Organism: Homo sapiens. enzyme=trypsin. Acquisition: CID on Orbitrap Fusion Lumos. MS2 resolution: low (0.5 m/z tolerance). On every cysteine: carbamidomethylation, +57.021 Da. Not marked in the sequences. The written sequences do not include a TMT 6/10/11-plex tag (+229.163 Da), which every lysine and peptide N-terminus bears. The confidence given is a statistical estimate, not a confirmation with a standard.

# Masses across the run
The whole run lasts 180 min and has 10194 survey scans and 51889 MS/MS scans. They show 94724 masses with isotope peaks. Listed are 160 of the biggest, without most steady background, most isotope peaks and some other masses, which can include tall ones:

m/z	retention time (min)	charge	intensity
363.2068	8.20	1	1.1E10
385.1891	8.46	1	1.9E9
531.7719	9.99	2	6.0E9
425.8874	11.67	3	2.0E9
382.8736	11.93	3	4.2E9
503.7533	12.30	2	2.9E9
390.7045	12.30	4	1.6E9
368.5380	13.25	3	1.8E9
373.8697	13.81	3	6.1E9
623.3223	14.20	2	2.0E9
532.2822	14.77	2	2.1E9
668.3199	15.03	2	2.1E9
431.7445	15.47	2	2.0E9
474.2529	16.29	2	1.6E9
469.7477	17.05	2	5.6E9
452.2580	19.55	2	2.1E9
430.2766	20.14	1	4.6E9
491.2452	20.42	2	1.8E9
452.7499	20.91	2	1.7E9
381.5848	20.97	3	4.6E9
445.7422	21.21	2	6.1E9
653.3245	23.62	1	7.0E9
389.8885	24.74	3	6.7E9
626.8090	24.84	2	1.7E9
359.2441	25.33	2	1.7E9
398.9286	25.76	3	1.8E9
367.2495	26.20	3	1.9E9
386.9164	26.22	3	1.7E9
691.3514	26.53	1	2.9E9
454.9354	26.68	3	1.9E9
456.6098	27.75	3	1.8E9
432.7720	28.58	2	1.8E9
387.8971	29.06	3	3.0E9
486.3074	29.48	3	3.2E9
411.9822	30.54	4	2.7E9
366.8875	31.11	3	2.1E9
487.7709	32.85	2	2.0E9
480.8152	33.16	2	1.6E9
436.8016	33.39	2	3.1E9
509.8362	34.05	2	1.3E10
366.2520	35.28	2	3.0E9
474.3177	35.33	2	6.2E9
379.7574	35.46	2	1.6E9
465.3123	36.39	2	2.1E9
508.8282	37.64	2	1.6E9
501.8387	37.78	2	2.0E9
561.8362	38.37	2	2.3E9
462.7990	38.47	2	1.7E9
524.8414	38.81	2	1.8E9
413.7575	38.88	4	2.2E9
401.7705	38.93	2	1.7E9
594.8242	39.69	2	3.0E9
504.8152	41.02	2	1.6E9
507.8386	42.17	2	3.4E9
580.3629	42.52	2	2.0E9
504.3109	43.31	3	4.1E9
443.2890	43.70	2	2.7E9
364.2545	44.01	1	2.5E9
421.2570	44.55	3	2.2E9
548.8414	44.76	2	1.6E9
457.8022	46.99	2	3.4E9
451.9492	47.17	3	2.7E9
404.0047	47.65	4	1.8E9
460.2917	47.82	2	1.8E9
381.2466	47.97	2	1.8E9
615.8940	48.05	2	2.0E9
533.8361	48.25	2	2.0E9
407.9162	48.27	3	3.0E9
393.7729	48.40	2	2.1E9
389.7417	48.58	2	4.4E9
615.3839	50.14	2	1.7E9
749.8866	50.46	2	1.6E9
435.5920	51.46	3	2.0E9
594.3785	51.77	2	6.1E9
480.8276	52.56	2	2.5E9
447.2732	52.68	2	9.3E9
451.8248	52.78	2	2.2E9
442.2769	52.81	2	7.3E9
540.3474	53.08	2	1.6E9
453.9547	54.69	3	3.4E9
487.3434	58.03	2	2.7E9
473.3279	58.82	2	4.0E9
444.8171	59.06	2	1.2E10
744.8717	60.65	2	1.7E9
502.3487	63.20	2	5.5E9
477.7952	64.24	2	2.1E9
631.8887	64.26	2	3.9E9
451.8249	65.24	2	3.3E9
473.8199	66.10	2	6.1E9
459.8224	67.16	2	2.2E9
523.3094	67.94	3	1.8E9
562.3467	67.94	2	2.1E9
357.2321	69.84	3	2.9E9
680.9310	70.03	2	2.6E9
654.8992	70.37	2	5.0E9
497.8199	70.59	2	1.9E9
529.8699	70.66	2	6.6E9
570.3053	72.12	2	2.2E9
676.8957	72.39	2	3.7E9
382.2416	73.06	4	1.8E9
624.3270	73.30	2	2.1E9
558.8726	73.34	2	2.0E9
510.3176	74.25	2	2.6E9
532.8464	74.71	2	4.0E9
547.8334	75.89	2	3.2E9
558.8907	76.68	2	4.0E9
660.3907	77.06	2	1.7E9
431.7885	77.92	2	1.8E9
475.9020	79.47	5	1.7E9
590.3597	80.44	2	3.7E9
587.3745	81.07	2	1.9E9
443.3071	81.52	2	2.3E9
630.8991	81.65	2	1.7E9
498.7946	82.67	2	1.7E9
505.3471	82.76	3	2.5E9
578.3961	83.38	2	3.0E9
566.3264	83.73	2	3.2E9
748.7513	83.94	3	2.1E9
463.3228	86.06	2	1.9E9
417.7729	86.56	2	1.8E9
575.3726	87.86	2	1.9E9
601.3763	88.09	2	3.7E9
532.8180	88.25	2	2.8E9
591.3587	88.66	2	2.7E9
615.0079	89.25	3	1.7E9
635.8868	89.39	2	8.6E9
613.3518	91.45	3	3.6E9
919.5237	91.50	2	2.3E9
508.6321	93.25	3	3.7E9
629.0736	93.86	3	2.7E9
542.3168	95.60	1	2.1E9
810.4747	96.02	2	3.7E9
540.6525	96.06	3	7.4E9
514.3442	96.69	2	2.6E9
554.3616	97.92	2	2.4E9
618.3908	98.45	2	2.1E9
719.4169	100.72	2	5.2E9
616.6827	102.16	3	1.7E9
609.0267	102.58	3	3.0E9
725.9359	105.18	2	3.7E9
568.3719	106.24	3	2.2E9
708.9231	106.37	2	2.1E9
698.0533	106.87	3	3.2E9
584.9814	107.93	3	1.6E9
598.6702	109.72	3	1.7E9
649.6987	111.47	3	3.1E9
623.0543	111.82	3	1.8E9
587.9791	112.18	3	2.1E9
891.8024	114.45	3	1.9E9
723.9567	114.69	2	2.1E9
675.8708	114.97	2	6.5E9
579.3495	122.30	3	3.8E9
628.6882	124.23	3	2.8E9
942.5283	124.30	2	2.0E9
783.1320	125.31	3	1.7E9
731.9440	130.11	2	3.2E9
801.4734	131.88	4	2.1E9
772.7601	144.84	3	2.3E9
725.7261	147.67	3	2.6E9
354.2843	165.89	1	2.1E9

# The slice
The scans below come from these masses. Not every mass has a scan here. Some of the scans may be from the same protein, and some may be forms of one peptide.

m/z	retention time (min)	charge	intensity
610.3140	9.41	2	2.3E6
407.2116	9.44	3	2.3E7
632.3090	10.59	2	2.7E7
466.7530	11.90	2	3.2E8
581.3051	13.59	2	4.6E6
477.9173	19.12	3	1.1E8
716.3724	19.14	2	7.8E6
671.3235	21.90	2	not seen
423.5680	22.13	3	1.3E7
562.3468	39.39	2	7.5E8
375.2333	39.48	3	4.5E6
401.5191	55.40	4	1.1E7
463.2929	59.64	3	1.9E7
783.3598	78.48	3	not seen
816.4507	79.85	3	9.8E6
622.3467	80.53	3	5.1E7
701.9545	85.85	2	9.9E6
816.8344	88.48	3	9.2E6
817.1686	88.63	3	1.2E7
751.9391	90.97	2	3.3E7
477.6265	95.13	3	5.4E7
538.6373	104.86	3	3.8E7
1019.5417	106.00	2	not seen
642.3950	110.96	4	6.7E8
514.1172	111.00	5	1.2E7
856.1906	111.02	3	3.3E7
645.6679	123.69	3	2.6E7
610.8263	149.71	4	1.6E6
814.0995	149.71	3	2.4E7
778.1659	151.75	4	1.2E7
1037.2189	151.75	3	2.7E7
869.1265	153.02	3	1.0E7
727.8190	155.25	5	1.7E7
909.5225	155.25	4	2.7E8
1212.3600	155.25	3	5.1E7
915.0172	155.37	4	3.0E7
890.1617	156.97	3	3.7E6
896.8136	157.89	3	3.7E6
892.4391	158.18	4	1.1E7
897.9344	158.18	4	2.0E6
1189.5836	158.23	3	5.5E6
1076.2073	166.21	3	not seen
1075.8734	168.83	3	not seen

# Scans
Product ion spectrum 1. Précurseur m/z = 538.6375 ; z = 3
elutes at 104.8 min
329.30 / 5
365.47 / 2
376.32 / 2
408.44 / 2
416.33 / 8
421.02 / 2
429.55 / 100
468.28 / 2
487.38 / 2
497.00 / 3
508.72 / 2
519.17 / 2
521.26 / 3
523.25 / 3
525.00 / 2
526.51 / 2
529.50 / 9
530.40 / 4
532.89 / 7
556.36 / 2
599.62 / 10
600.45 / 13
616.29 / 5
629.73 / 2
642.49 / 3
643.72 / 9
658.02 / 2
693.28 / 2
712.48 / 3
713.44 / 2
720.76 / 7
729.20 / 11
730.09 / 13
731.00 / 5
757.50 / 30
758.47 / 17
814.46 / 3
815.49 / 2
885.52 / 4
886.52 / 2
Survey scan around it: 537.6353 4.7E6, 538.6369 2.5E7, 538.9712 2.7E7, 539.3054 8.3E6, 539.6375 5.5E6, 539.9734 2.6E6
Likeliest peptide: ADILDGALMRPGR [high, 99%]
Identified fragments:
329.30  y3+
416.33  b2+
429.55  y8++
468.28  y4-NH3+
529.50  b3+
599.62  y11++
616.29  y5+
642.49  b4+
643.72  b10++
757.50  b5+
758.47  b5+ isotope
814.46  b6+
815.49  b6+ isotope
885.52  b7+
886.52  b7+ isotope

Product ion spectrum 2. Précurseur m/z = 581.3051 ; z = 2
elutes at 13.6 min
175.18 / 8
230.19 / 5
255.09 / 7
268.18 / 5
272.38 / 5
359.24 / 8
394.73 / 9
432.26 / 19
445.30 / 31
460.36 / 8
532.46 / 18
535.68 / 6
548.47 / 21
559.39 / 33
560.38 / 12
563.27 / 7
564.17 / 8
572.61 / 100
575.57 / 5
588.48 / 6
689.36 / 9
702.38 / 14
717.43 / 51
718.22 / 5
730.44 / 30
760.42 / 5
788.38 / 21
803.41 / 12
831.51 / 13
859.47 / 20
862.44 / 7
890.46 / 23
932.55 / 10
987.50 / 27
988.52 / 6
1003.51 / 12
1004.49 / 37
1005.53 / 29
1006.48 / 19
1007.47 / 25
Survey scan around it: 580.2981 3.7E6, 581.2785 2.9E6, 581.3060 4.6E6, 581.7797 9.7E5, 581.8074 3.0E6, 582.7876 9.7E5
Likeliest peptide: TEQEAAQR [high, 99%]
Identified fragments:
175.18  y1+
432.26  a2+
445.30  y4+
460.36  b2+
572.61  precursor-H2O++
588.48  b3+
689.36  a4+
702.38  y6+
717.43  b4+
760.42  a5+
788.38  b5+
831.51  y7+
859.47  b6+
987.50  b7+
988.52  b7+ isotope

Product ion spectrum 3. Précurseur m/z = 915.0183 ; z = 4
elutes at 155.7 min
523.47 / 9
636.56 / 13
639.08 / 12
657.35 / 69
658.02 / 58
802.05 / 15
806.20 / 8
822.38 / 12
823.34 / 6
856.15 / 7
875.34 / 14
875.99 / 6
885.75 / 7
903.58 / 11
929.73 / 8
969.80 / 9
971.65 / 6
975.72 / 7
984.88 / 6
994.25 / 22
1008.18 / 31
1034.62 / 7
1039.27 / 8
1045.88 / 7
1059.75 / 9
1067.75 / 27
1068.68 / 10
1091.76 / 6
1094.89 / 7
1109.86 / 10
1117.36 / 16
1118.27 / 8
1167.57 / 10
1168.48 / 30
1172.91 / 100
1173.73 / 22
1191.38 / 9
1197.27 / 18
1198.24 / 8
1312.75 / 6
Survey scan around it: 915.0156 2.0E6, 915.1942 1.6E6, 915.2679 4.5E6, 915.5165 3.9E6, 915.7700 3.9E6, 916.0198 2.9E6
Likeliest peptide: none found

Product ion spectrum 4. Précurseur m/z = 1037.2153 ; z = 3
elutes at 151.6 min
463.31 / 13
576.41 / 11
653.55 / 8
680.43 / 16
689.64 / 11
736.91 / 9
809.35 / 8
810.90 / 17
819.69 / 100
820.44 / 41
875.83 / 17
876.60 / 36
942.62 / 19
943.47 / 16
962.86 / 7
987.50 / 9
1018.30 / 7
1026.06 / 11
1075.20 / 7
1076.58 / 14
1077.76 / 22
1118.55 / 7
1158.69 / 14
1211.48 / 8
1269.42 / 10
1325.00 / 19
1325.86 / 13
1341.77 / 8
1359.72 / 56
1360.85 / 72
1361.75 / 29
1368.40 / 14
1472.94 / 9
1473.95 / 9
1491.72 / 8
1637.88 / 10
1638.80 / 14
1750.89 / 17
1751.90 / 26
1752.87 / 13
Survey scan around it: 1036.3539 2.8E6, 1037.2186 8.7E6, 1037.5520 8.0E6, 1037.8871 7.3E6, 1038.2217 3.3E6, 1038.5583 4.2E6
Likeliest peptide: NQEDLLSEFGQFLPDANSSVLLSK [fairly high, 90%]
Identified fragments:
463.31  y2+
576.41  y3+
653.55  b9++
680.43  y11++
689.64  y4+
736.91  y12++
819.69  b12++
875.83  b13++ or y6+
942.62  b6+
962.86  y7+
1076.58  y8+
1158.69  b8+
1211.48  b20++
1341.77  y11-H2O+
1359.72  y11+
1472.94  y12+
1637.88  b12+
1750.89  b13+

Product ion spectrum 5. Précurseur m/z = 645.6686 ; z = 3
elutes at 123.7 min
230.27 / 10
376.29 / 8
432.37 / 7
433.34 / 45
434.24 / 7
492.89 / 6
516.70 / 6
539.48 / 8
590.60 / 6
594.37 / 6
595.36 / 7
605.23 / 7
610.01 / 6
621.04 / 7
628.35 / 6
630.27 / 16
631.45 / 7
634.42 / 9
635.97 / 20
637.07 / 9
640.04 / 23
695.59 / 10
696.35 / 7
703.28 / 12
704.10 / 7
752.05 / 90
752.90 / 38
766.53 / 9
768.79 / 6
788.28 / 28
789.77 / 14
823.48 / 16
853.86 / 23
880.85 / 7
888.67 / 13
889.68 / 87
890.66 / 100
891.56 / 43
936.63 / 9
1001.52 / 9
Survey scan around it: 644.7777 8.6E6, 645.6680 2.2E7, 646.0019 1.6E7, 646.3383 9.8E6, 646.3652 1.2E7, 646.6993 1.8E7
Likeliest peptide: MAIMVQSPMFDGK plus a sodium ion in place of a proton (+21.982 Da), site not determined [medium, 70%]; alternatively PAPPCASCHAARAALR [very low, 5%]
Identified fragments, assuming the first:
376.29  y1+
432.37  b2+
433.34  y2+
434.24  y2+ isotope
516.70  y7++
610.01  b9++
630.27  y9++
640.04  precursor-H2O+++
695.59  y10++
752.05  b11++
788.28  y12++

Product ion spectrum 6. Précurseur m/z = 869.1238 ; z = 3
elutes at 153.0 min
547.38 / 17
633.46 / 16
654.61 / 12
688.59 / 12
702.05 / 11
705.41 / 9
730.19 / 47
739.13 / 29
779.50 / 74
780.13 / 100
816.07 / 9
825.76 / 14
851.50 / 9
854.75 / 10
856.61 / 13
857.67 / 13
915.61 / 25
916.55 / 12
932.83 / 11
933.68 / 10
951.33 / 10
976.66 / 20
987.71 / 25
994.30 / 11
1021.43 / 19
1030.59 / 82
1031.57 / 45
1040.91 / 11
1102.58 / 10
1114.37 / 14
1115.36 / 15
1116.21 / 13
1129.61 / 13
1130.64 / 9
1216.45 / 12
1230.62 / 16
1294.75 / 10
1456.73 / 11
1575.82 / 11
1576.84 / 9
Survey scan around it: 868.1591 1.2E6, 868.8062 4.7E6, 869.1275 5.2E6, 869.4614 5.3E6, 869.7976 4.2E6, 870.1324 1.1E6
Likeliest peptide: ELLSSLTECLTVDPLSASVWR [fairly high, 90%]
Identified fragments:
547.38  y4+
688.59  b10++
705.41  y6+
730.19  b11-H2O++
739.13  b11++
779.50  b12-H2O++
915.61  y8+
916.55  y8+ isotope
951.33  b15++
1030.59  y9+
1031.57  y9+ isotope
1102.58  b8+
1114.37  b19-H2O++
1115.36  y20-H2O++
1129.61  y10+
1130.64  y10+ isotope
1216.45  b20++
1230.62  y11+
1575.82  b12+
1576.84  b12+ isotope

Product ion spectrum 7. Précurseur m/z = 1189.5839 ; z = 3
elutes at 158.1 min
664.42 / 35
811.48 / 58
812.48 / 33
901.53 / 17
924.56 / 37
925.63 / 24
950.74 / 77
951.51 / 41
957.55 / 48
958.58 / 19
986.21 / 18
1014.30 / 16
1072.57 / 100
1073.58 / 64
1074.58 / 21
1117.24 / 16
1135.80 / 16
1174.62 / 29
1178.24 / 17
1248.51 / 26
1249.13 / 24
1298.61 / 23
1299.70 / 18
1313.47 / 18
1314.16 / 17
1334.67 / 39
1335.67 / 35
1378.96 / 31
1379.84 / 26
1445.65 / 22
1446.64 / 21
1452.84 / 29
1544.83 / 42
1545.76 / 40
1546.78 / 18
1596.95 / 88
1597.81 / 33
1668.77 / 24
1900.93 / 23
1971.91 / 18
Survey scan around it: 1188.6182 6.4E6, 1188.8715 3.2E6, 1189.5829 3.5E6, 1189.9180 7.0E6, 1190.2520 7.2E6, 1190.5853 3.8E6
Likeliest peptide: LQDEELDPEFVQQVADFCSYIFSNSK [fairly high, 90%]
Identified fragments:
664.42  y4+
811.48  y5+
812.48  y5+ isotope
924.56  y6+
925.63  y6+ isotope
950.74  b14++
957.55  b6+
958.58  b6+ isotope
986.21  b15++
1072.57  b7+
1073.58  b7+ isotope
1117.24  b17++
1174.62  y8+
1248.51  y19++
1298.61  b9+
1299.70  b9+ isotope
1334.67  y9+
1335.67  y9+ isotope
1378.96  b21++
1445.65  b10+
1446.64  b10+ isotope
1544.83  b11+
1545.76  b11+ isotope

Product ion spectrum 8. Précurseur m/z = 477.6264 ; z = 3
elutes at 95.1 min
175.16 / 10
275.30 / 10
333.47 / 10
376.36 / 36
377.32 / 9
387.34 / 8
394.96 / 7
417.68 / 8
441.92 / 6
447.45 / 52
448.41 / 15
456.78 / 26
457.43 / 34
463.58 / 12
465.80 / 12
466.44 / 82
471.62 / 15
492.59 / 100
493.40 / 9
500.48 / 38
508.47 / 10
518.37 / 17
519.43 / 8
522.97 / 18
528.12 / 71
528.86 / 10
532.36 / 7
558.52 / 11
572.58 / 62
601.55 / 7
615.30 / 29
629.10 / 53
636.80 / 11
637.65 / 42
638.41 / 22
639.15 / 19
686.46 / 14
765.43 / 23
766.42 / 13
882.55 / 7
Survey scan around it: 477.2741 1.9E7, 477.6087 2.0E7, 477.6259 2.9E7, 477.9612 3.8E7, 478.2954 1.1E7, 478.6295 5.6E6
Likeliest peptide: YRPGLDLVLR [high, 99%]
Identified fragments:
175.16  y1+
275.30  b2++
387.34  y3+
441.92  y8++
457.43  b6-H2O++
466.44  b6++
471.62  precursor-H2O+++
500.48  y4+
522.97  b7++
532.36  b2-NH3+
572.58  b8++
615.30  y5+
629.10  b9++
686.46  b4-NH3+
882.55  y8+

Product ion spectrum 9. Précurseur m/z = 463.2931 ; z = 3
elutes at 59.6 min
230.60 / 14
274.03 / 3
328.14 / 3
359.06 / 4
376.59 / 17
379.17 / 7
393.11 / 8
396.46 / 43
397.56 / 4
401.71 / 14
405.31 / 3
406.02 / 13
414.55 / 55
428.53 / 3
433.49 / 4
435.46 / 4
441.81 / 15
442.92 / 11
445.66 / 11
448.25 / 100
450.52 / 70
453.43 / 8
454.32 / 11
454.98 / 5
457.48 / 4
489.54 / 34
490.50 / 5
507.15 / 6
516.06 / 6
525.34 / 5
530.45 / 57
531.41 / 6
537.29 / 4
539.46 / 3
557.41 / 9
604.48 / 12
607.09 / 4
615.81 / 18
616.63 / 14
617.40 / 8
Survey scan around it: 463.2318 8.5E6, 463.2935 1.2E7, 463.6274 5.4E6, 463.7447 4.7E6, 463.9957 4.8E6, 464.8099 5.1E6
Likeliest peptide: RTSPLDLK [fairly high, 90%]
Identified fragments:
376.59  y1+
393.11  b5++
450.52  b6++
489.54  y2+
490.50  y2+ isotope
507.15  b7++
557.41  b3-NH3+
604.48  y3+

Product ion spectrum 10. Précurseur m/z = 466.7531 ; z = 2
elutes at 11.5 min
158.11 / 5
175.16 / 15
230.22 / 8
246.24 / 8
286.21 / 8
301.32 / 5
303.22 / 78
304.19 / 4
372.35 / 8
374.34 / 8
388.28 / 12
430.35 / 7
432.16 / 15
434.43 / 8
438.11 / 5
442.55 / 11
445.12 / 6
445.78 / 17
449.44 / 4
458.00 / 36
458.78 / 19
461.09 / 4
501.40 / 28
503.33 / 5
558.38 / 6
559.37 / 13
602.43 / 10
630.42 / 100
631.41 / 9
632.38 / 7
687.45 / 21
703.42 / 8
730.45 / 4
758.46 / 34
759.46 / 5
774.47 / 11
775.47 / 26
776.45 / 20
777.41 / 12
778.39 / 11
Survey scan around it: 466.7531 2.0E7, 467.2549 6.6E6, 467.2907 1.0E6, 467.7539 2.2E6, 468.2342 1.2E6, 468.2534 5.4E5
Likeliest peptide: AEEAGAR [high, 98%]
Identified fragments:
158.11  y1-NH3+
175.16  y1+
246.24  y2+
286.21  y3-NH3+
301.32  b1+
303.22  y3+
374.34  y4+
430.35  b2+
458.00  precursor-H2O++
503.33  y5+
559.37  b3+
602.43  a4+
630.42  b4+
631.41  b4+ isotope
687.45  b5+
730.45  a6+
758.46  b6+
759.46  b6+ isotope

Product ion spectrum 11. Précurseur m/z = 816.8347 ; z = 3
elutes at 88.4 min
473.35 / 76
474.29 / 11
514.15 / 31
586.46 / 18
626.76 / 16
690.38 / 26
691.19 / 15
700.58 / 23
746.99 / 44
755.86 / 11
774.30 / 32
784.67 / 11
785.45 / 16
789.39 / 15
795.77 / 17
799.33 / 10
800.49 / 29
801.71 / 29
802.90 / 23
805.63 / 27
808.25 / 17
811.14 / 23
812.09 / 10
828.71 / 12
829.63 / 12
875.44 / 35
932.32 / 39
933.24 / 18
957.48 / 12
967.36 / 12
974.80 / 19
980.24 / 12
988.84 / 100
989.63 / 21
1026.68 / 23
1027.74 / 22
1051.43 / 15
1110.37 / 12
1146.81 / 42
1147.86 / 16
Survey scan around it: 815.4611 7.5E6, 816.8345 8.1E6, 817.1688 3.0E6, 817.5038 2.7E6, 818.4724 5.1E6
Likeliest peptide: TLKPQPQQLQQNLPK [high, 99%]
Identified fragments:
473.35  y2+
474.29  y2+ isotope
514.15  b5++
586.46  y3+
626.76  b7++
690.38  b8++
700.58  y4+
746.99  b9++
801.71  b3+
828.71  y5+
875.44  b11++
932.32  b12++
988.84  b13++
1026.68  b5+

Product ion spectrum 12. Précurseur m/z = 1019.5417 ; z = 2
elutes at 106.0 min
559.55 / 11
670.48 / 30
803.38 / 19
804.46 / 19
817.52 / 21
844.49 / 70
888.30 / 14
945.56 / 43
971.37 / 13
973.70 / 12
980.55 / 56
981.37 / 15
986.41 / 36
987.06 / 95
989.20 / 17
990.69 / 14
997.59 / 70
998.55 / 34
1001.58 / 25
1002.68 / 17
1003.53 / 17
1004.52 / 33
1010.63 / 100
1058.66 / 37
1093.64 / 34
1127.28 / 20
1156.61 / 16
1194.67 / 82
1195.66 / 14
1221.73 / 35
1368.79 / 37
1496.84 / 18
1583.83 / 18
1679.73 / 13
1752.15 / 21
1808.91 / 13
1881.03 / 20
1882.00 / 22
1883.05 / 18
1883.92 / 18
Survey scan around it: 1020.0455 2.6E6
Likeliest peptide: GPASQFYITPSTSLSPR [high, 99%]
Identified fragments:
559.55  y5+
670.48  b5+
817.52  b6+
844.49  y8+
945.56  y9+
980.55  b7+
981.37  b7+ isotope
1010.63  precursor-H2O++
1058.66  y10+
1093.64  b8+
1194.67  b9+
1195.66  b9+ isotope
1221.73  y11+
1368.79  y12+
1496.84  y13+
1583.83  y14+
1752.15  y16+

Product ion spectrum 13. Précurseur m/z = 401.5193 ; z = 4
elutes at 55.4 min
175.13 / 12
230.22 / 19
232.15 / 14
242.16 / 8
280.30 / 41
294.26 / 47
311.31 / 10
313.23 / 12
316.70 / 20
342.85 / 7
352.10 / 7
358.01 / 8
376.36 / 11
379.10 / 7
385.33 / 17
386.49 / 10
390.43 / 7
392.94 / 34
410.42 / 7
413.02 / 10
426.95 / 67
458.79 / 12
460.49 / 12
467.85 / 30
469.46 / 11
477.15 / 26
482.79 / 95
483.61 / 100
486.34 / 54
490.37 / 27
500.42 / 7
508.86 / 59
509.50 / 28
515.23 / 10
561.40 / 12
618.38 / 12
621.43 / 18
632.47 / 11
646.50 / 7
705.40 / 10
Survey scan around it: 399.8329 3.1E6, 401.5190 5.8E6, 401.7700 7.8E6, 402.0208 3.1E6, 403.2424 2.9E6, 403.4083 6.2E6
Likeliest peptide: KPPALPRPIR [high, 99%]
Identified fragments:
175.13  y1+
294.26  b1++
342.85  b2++
376.36  y6++
385.33  y3+
426.95  b4++
460.49  y8++
477.15  b9+++
483.61  b5++
508.86  y9++

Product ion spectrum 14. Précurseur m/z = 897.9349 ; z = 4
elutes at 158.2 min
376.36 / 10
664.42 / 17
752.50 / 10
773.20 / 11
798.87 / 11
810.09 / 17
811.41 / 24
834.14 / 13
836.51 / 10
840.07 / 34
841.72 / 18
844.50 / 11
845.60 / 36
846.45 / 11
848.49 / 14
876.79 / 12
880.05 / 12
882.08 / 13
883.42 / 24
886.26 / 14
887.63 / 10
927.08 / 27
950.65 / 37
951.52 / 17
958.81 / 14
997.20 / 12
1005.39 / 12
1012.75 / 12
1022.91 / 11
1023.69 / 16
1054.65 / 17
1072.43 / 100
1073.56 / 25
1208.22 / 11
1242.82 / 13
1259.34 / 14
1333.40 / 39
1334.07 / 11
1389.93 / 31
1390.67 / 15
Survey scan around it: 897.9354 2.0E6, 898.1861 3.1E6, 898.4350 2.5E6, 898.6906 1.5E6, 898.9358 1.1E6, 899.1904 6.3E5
Likeliest peptide: LQDEELDPEFVQQVADFCSYIFSNSK with a sodium ion in place of a proton (+21.982 Da) (unlocalised) [low, 40%]
Identified fragments:
376.36  y1+
664.42  y4+
810.09  y11++
811.41  y5+
844.50  b5+
845.60  y12++
950.65  b14++
958.81  y14++
1022.91  y15++
1054.65  b16++
1072.43  b7+ or y16++
1208.22  b18++
1242.82  b19-H2O++
1259.34  y19++
1333.40  b20++
1389.93  b21++

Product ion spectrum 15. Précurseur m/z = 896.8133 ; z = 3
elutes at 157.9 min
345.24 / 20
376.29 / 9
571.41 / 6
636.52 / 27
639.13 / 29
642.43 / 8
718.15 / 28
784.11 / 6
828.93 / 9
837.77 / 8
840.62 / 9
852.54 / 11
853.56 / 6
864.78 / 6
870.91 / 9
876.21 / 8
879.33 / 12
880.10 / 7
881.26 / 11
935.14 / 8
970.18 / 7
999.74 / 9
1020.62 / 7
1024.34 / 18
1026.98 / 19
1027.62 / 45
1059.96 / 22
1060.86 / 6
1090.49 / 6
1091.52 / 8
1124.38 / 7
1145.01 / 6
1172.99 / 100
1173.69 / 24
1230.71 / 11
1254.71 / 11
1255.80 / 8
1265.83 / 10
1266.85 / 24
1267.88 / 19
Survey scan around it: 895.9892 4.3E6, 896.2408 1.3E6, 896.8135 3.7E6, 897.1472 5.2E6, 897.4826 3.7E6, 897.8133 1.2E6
Likeliest peptide: DPEAPIFQVADYGIVADLFK and a sodium ion in place of a proton (+21.982 Da), position not fixed by the fragments [fairly high, 90%]
Identified fragments:
345.24  b1+
376.29  y1+
571.41  b3+
636.52  y3+
642.43  b4+
718.15  b11++
852.54  b6+
853.56  b6+ isotope
999.74  b7+
1024.34  y16++
1026.98  b17++
1059.96  y17++
1124.38  y18++
1172.99  y19++
1254.71  y9+
1255.80  y9+ isotope

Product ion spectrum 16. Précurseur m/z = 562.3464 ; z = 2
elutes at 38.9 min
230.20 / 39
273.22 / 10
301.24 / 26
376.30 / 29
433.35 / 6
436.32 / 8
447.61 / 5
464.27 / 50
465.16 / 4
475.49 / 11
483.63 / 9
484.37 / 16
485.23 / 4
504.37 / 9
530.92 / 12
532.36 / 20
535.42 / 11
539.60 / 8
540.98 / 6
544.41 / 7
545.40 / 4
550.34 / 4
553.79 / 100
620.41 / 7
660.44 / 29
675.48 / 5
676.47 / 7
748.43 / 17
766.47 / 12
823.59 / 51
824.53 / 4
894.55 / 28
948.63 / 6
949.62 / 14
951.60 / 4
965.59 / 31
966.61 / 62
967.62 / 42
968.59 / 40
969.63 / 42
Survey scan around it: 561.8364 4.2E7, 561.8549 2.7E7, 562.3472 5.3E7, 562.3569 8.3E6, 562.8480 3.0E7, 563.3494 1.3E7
Likeliest peptide: AGSFVGK [fairly high, 95%]
Identified fragments:
273.22  a1+
301.24  b1+
376.30  y1+
433.35  y2+
532.36  y3+
553.79  precursor-H2O++
748.43  b6+
766.47  y5+
823.59  y6+
824.53  y6+ isotope

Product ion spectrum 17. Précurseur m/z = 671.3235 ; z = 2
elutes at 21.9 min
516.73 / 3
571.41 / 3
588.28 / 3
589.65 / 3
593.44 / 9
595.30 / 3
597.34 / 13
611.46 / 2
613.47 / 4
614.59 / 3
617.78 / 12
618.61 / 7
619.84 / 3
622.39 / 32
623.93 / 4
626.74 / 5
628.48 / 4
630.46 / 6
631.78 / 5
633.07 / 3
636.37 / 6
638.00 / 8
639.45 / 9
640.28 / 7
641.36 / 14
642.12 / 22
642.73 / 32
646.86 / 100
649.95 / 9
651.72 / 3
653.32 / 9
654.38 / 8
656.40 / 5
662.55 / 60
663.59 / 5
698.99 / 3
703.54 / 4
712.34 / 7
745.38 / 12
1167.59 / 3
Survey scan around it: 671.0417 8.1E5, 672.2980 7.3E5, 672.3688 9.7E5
Likeliest peptide: ERDDQMYR [fairly high, 90%]
Identified fragments:
597.34  y4+
613.47  b3-NH3+
630.46  b3+
662.55  precursor-H2O++
712.34  y5+
745.38  b4+
1167.59  b7+

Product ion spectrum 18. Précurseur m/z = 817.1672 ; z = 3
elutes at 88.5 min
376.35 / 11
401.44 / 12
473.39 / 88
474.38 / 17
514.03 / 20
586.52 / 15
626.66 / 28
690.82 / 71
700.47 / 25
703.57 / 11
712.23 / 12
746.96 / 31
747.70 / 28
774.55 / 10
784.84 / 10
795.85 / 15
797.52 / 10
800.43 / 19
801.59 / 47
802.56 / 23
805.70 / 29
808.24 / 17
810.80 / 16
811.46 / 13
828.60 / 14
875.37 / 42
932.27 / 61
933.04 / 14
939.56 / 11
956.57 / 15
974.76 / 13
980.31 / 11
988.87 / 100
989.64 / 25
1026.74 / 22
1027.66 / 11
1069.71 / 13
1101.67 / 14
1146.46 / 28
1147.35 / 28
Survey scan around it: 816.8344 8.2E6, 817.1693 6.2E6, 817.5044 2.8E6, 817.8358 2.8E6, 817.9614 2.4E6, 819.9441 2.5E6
Likeliest peptide: TLKPQPQQLQQNLPK selected as M+1 [high, 98%]
Identified fragments:
376.35  y1+
401.44  b3++
473.39  y2+
474.38  y2+ isotope
514.03  b5++
586.52  y3+
626.66  b7++
690.82  b8++
700.47  y4+
712.23  y10++
746.96  b9++
801.59  b3+
802.56  b3+ isotope
828.60  y5+
875.37  b11++
932.27  b12++
939.56  y6-NH3+
956.57  y6+
988.87  b13++
1026.74  b5+
1027.66  b5+ isotope
1069.71  y7+

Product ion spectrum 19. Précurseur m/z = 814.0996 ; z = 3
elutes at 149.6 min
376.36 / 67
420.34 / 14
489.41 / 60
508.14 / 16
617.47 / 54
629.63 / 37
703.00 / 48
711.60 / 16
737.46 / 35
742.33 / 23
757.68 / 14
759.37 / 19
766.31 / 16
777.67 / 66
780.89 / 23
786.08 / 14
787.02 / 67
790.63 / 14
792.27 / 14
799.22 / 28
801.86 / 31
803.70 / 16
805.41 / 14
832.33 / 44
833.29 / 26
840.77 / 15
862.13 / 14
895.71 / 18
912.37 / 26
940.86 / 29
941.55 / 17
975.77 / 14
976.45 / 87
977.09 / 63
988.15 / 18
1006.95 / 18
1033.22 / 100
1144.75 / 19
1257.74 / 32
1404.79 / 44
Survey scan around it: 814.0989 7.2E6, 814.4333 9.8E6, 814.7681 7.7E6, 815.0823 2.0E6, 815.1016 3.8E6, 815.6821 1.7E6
Likeliest peptide: VTEEDIVELFCVCGALK [high, 99%]
Identified fragments:
376.36  y1+
489.41  y2+
617.47  y4+
629.63  b9++
703.00  b10++
777.67  y5+
832.33  b12++
912.37  b13++
976.45  b15++
1033.22  b16++
1144.75  b8+
1257.74  b9+
1404.79  b10+

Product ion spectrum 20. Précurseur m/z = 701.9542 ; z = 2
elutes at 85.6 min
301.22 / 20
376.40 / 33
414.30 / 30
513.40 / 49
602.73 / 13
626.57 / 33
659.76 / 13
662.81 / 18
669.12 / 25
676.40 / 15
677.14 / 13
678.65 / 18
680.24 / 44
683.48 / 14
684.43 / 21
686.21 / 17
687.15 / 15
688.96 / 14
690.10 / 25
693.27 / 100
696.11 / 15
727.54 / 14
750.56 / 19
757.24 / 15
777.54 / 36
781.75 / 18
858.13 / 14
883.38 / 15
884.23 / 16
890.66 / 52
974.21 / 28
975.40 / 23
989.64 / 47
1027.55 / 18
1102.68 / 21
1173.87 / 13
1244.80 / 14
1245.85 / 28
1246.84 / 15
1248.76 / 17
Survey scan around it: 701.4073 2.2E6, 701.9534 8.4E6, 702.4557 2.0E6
Likeliest peptide: ALVITNSVK [high, 99%]
Identified fragments:
301.22  b1+
376.40  y1+
414.30  b2+
513.40  b3+
626.57  b4+
676.40  y4+
693.27  precursor-H2O++
727.54  b5+
777.54  y5+
890.66  y6+
989.64  y7+
1027.55  b8+
1102.68  y8+

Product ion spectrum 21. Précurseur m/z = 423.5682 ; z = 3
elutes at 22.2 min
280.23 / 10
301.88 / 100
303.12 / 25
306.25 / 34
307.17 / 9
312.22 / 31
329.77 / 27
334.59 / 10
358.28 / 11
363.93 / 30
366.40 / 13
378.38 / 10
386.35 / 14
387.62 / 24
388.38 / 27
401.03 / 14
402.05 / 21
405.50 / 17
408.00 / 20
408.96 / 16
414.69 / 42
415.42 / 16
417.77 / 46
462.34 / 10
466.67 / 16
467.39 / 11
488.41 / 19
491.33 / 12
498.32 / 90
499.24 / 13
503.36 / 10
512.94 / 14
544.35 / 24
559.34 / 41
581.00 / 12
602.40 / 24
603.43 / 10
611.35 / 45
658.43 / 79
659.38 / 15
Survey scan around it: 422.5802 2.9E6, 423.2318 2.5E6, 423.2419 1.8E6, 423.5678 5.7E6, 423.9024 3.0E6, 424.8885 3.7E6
Likeliest peptide: QSNVIADHR [high, 99%]
Identified fragments:
306.25  y5++
312.22  y2+
329.77  b4++
358.28  b1+
386.35  b5++
417.77  precursor-H2O+++
498.32  y4+
499.24  y4+ isotope
559.34  b3+
611.35  y5+
658.43  b4+
659.38  b4+ isotope

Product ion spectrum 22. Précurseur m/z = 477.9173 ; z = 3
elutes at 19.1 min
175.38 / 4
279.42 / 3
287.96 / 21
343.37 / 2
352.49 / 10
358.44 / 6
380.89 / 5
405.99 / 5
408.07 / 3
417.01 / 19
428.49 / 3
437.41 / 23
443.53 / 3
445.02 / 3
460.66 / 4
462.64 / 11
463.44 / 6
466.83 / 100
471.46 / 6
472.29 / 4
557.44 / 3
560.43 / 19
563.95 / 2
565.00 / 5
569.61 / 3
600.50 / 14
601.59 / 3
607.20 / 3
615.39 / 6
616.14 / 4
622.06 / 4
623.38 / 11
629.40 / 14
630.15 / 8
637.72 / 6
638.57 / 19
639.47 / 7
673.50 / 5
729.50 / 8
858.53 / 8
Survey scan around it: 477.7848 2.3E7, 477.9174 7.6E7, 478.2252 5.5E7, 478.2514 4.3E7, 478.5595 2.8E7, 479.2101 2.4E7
Likeliest peptide: QIEEENRER [high, 99%]
Identified fragments:
175.38  y1+
287.96  y4++
352.49  y5++
358.44  b1+
417.01  y6++
443.53  a2+
471.46  b2+
557.44  y4-NH3+
565.00  b7++
600.50  b3+
601.59  b3+ isotope
629.40  b8++
729.50  b4+
858.53  b5+

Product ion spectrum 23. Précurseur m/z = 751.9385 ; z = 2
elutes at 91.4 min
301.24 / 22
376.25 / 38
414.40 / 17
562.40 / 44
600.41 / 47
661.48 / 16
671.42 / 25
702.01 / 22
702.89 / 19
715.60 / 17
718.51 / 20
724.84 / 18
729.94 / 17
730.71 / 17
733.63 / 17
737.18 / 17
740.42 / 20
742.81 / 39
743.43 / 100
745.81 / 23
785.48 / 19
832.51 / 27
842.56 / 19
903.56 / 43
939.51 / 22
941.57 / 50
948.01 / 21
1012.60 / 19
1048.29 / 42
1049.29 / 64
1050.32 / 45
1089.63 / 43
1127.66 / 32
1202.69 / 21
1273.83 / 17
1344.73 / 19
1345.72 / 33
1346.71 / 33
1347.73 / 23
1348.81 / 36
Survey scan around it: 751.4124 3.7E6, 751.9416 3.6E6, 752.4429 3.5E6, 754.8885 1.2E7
Likeliest peptide: ALGEANGVWK [high, 99%]
Identified fragments:
301.24  b1+
376.25  y1+
414.40  b2+
562.40  y2+
600.41  b4+
661.48  y3+
671.42  b5+
718.51  y4+
743.43  precursor-H2O++
785.48  b6+
832.51  y5+
842.56  b7+
903.56  y6+
941.57  b8+
1089.63  y8+
1127.66  b9+
1202.69  y9+

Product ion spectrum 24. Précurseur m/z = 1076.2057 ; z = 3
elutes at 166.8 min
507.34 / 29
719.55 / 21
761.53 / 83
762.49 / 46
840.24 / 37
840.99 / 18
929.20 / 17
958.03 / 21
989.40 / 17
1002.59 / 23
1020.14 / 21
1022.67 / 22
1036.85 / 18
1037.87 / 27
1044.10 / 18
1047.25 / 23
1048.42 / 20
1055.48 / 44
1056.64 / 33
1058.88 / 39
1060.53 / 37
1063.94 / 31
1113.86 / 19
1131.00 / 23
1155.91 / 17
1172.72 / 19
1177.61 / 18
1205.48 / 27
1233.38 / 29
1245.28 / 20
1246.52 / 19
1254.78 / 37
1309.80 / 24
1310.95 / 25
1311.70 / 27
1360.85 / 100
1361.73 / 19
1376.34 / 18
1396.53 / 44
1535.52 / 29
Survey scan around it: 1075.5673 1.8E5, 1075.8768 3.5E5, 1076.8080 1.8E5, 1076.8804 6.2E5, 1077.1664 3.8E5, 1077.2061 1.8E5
Likeliest peptide: ITAFVPNDGCLNFIEEN[+0.9840]DEVLVAGFGR [very low, 35%]; alternatively ITAFVPN[+0.9840]DGCLNFIEENDEVLVAGFGR [very low, 10%]; alternatively ITAFVPNDGCLN[+0.9840]FIEENDEVLVAGFGR [very low, 5%]
Identified fragments, assuming the first:
507.34  y5+
719.55  y7+
761.53  b5+
762.49  b5+ isotope
840.24  b13++
1177.61  y11+
1205.48  b19++
1254.78  b20++
1360.85  b22++
1396.53  b23++

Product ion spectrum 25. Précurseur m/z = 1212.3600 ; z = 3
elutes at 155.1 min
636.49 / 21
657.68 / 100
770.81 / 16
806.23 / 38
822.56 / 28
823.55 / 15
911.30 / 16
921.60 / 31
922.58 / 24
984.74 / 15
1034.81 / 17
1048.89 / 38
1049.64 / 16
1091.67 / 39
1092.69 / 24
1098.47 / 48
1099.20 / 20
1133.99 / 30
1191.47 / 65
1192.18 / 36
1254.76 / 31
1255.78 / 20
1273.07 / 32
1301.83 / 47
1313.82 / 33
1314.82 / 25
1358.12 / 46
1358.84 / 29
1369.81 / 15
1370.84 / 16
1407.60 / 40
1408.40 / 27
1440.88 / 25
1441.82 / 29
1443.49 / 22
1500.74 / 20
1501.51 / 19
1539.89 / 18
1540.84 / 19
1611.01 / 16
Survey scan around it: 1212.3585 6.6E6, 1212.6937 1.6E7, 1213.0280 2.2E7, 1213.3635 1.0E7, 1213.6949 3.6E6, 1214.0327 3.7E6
Against scan 15, the neutral mass is about 946.64 Da heavier. Recurring here: scan 15's y3+ and y9+. Shifted by that mass, divided by the ion's charge: scan 15's b11++ to 1191.47 (b18++ here), b17++ to 1500.74 (b24++ here).
Likeliest peptide: TIVAINKDPEAPIFQVADYGIVADLFK [high, 99%]
Identified fragments:
636.49  y3+
657.68  b8++
770.81  b10++ or y12++
806.23  b11++
822.56  y5+
911.30  b13++
921.60  y6+
984.74  b14++
1034.81  y7+
1048.89  b15++ or y17++
1091.67  y8+
1092.69  y8+ isotope
1098.47  b16++
1133.99  b17++
1191.47  b18++
1254.76  y9+
1255.78  y9+ isotope
1273.07  b19++
1313.82  b8+
1314.82  b8+ isotope
1358.12  b21++
1369.81  y10+
1370.84  y10+ isotope
1407.60  b22++
1440.88  y11+
1500.74  b24++
1539.89  y12+
1540.84  y12+ isotope
1611.01  b11+

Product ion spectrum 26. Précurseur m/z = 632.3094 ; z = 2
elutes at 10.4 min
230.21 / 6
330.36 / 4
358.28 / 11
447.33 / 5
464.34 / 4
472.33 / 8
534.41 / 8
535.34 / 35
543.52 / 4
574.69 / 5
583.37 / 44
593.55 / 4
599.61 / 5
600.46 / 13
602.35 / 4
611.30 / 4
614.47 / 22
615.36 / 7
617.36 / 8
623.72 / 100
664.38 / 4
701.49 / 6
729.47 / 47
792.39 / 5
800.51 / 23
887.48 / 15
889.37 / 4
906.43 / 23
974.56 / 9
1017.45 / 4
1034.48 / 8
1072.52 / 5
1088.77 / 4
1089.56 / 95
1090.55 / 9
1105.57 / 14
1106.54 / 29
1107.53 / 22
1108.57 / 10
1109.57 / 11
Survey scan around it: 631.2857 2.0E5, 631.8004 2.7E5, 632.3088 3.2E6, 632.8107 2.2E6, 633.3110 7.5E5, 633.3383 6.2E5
Likeliest peptide: QNQEASSDR [high, 99%]
Identified fragments:
330.36  a1+
358.28  b1+
447.33  y4-NH3+
464.34  y4+
472.33  b2+
535.34  y5+
583.37  b3-NH3+
600.46  b3+
623.72  precursor-H2O++
664.38  y6+
701.49  a4+
729.47  b4+
792.39  y7+
800.51  b5+
887.48  b6+
889.37  y8-NH3+
906.43  y8+
974.56  b7+
1072.52  b8-NH3+
1089.56  b8+
1090.55  b8+ isotope

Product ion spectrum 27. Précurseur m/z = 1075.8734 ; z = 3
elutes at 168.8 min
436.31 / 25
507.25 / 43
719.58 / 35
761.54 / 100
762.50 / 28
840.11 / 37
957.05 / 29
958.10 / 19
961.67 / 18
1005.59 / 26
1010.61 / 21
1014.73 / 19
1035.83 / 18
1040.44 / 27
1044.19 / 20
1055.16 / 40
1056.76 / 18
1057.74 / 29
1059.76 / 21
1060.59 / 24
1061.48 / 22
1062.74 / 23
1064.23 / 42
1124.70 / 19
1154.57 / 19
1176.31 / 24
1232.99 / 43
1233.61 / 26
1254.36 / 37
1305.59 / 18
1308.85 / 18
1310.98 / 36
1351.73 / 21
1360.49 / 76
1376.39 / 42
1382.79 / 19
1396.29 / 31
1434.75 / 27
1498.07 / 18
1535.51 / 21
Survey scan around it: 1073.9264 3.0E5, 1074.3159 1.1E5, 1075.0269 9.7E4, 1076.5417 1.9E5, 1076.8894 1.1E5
Likeliest peptide: ITAFVPNDGCLNFIEENDEVLVAGFGR [fairly high, 90%]
Identified fragments:
436.31  y4+
507.25  y5+
719.58  y7+
761.54  b5+
762.50  b5+ isotope
840.11  b13++
961.67  y17++
1059.76  a8+
1062.74  y10+
1232.99  y22++
1254.36  b20++
1305.59  y12+
1310.98  b21++
1360.49  b22++
1382.79  y25-H2O++
1434.75  y13+
1498.07  b25++

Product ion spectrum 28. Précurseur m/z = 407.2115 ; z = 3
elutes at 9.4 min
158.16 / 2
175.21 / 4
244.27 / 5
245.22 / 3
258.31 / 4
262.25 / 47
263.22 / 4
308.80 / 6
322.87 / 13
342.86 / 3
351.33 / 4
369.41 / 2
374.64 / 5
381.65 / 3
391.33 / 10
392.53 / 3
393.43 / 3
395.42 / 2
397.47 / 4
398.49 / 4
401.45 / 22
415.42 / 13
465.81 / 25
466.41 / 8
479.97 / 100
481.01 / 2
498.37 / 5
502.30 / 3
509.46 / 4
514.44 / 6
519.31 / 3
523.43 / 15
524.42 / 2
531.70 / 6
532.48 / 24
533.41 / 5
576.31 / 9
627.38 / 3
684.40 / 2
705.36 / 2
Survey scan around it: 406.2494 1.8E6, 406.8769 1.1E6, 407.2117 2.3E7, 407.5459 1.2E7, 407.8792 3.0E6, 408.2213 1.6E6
Likeliest peptide: REEGQESR [high, 99%]
Identified fragments:
158.16  y1-NH3+
175.21  y1+
244.27  y2-H2O+
262.25  y2+
322.87  b3++
351.33  b4++
391.33  y3+
401.45  precursor-H2O+++
415.42  b5++
479.97  b6++
498.37  b2-NH3+
519.31  y4+
523.43  b7++
576.31  y5+
627.38  b3-NH3+
705.36  y6+

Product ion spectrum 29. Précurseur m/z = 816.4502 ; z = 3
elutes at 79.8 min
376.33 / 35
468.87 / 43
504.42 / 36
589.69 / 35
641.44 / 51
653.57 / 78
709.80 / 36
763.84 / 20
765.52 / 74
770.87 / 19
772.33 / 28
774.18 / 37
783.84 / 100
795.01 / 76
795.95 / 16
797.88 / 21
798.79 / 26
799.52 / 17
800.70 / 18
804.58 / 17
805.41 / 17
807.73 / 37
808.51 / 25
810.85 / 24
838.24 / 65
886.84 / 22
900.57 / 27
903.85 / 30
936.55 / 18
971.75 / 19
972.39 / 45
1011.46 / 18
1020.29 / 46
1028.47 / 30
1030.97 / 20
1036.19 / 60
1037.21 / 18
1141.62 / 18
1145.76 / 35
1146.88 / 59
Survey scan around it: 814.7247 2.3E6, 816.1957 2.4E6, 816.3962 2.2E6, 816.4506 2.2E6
Likeliest peptide: EQHLAQLQQLQQMHQK selected as M+1 [high, 99%]
Identified fragments:
376.33  y1+
468.87  b6++
504.42  y2+
589.69  b8++
641.44  y3+
653.57  b9++
709.80  b10++
774.18  b11++
838.24  b12++
900.57  y5+
936.55  b6+
972.39  b14++
1028.47  y6+
1036.19  b15++
1141.62  y7+

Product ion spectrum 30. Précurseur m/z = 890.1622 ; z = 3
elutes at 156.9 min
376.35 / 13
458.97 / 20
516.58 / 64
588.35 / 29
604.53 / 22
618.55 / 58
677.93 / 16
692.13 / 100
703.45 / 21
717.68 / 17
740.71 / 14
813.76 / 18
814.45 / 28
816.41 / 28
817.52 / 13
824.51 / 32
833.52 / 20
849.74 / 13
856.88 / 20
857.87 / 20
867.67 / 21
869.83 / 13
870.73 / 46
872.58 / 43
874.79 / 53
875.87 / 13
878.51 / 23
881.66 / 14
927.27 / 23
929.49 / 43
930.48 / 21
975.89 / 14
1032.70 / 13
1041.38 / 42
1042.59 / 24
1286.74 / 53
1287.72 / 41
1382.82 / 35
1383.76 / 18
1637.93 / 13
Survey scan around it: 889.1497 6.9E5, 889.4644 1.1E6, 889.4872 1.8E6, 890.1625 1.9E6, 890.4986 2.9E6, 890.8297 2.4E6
Likeliest peptide: KTLDDGFFPFIILDAINDR [high, 99%]
Identified fragments:
458.97  b4++
516.58  b5++
588.35  y5+
618.55  b7++
692.13  b8++
703.45  y6+
717.68  y12++
740.71  b9++
814.45  b10++
816.41  y7+
817.52  y7+ isotope
870.73  b11++
927.27  b12++
929.49  y8+
930.48  y8+ isotope
1041.38  b14++ or y18++
1286.74  y11+
1287.72  y11+ isotope
1382.82  b8+
1383.76  b8+ isotope
1637.93  y14+

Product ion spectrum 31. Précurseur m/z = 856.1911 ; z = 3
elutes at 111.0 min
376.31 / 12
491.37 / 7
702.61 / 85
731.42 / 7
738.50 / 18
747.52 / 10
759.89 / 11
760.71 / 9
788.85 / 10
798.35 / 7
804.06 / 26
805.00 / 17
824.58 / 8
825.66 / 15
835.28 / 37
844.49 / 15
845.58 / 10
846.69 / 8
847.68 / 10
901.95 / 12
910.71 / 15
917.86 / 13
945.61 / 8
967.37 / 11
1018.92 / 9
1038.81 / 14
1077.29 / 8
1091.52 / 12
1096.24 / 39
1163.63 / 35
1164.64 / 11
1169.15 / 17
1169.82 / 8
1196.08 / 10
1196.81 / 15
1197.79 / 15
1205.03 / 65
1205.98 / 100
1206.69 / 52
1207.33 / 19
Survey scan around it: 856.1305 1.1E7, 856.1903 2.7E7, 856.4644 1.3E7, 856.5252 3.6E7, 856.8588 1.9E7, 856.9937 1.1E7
Likeliest peptide: GFSLLATEDKEALKK [high, 99%]
Identified fragments:
376.31  y1+
702.61  y6++
731.42  b14+++
747.52  b5+
759.89  y7++
824.58  y8++
825.66  b11++
910.71  y10++
917.86  y4+ or b13++
967.37  y11++
1096.24  b14++
1163.63  b9+
1164.64  b9+ isotope

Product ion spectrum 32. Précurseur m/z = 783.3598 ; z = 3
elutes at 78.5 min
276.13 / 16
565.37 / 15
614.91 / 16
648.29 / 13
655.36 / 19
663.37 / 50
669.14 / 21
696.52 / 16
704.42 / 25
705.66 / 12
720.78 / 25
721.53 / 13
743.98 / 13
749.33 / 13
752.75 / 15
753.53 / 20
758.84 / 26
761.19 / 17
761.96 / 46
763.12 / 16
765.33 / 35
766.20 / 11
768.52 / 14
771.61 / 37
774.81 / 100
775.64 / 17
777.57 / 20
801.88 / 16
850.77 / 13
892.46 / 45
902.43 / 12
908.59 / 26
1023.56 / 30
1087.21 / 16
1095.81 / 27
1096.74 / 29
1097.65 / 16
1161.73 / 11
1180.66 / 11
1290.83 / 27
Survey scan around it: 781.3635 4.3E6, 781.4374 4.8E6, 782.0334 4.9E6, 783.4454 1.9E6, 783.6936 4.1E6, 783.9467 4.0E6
Likeliest peptide: ECERDYQDDTLELYNR [fairly high, 90%]
Identified fragments:
565.37  y4+
648.29  b3+
663.37  b8++
720.78  b9++
771.61  b10++
777.57  precursor-H2O+++
850.77  y13++
892.46  b12++
902.43  b5-NH3+
908.59  y7+
1023.56  y8+

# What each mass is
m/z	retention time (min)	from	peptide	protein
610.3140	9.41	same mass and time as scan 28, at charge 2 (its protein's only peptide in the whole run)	REEGQESR	RBM6 (rests on one peptide)
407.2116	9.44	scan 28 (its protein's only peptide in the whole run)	REEGQESR	RBM6 (rests on one peptide)
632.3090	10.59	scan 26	QNQEASSDR	GBP1 (or a close relative)
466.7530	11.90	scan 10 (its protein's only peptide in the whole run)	AEEAGAR	APOL1 (rests on one peptide)
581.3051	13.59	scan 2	TEQEAAQR	CAMSAP3
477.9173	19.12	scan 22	QIEEENRER	SIN3A
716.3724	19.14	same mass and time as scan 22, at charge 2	QIEEENRER	SIN3A
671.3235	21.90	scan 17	ERDDQMYR	SPG7
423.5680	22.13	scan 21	QSNVIADHR	YLPM1
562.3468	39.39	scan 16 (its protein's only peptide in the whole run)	AGSFVGK	FAT4 (rests on one peptide)
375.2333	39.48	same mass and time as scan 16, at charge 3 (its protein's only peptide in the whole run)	AGSFVGK	FAT4 (rests on one peptide)
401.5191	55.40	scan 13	KPPALPRPIR	ALDH1A3
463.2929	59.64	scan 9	RTSPLDLK	UBR4
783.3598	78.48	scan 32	ECERDYQDDTLELYNR	YLPM1
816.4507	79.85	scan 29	EQHLAQLQQLQQMHQK selected as M+1	YLPM1
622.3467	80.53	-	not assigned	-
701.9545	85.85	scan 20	ALVITNSVK	ABCC3
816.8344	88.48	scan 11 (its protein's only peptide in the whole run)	TLKPQPQQLQQNLPK	C11orf52 (rests on one peptide)
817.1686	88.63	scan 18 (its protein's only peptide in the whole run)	TLKPQPQQLQQNLPK selected as M+1	C11orf52 (rests on one peptide)
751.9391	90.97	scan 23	ALGEANGVWK	TMEM214
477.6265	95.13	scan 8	YRPGLDLVLR	ABCC3
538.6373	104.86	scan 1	ADILDGALMRPGR	SPG7
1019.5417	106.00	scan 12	GPASQFYITPSTSLSPR	YLPM1
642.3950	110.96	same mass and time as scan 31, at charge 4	GFSLLATEDKEALKK	PARP1
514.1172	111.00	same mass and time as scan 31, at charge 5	GFSLLATEDKEALKK	PARP1
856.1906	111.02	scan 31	GFSLLATEDKEALKK	PARP1
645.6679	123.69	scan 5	MAIMVQSPMFDGK + a sodium ion in place of a proton (+21.982 Da) (site open) (uncertain)	PARP1, if the peptide is right
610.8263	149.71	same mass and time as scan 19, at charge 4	VTEEDIVELFCVCGALK	POLDIP3
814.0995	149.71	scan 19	VTEEDIVELFCVCGALK	POLDIP3
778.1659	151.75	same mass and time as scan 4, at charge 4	NQEDLLSEFGQFLPDANSSVLLSK	SIN3A
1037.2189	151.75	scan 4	NQEDLLSEFGQFLPDANSSVLLSK	SIN3A
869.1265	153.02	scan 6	ELLSSLTECLTVDPLSASVWR	TMEM214
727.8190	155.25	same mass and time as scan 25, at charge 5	TIVAINKDPEAPIFQVADYGIVADLFK	ETFA
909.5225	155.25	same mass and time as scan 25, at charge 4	TIVAINKDPEAPIFQVADYGIVADLFK	ETFA
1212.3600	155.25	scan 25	TIVAINKDPEAPIFQVADYGIVADLFK	ETFA
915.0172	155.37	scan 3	not assigned	-
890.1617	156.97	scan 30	KTLDDGFFPFIILDAINDR	YLPM1
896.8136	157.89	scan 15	DPEAPIFQVADYGIVADLFK, carrying a sodium ion in place of a proton (+21.982 Da) at an undetermined site	ETFA
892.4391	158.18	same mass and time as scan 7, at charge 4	LQDEELDPEFVQQVADFCSYIFSNSK	GBP1 (or a close relative)
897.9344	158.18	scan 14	LQDEELDPEFVQQVADFCSYIFSNSK with a sodium ion in place of a proton (+21.982 Da) (unlocalised) (only a guess)	GBP1 (or a close relative), if the peptide is right
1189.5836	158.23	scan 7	LQDEELDPEFVQQVADFCSYIFSNSK	GBP1 (or a close relative)
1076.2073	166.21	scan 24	ITAFVPNDGCLNFIEEN[+0.9840]DEVLVAGFGR (only a guess)	RPS23, if the peptide is right
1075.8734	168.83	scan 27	ITAFVPNDGCLNFIEENDEVLVAGFGR	RPS23

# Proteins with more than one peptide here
- Scans 1 and 17: 2 peptides of Mitochondrial inner membrane m-AAA protease component paraplegin (SPG7, Q9UQ90). These scans cover residues 132-139 and 458-470 of its 795 residues.
- Scans 4 and 22: 2 peptides of Paired amphipathic helix protein Sin3a (SIN3A, Q96ST3). These scans cover residues 368-391 and 916-924 of its 1273 residues.
- Scans 6 and 23: 2 peptides of Transmembrane protein 214 (TMEM214, Q6NUQ4). These scans cover residues 37-46 and 384-404 of its 689 residues.
- Scans 7 and 26: 2 peptides of Guanylate-binding protein 1 (GBP1, P32455). These scans cover residues 253-278 and 398-406 of its 592 residues. Each could also come from a close relative. Scan 14 may belong here too.
- Scans 8 and 20: 2 peptides of ATP-binding cassette sub-family C member 3 (ABCC3, O15438). These scans cover residues 393-401 and 1298-1307 of its 1527 residues.
- Scans 12, 21, 29, 30 and 32: 5 peptides of YLP motif-containing protein 1 (YLPM1, P49750). These scans cover residues 55-70, 815-831, 1229-1244, 1699-1707 and 1919-1937 of its 2146 residues.
- Scans 15 and 25: 2 peptides of Electron transfer flavoprotein subunit alpha, mitochondrial (ETFA, P13804). These scans cover residues 295-321 of its 333 residues.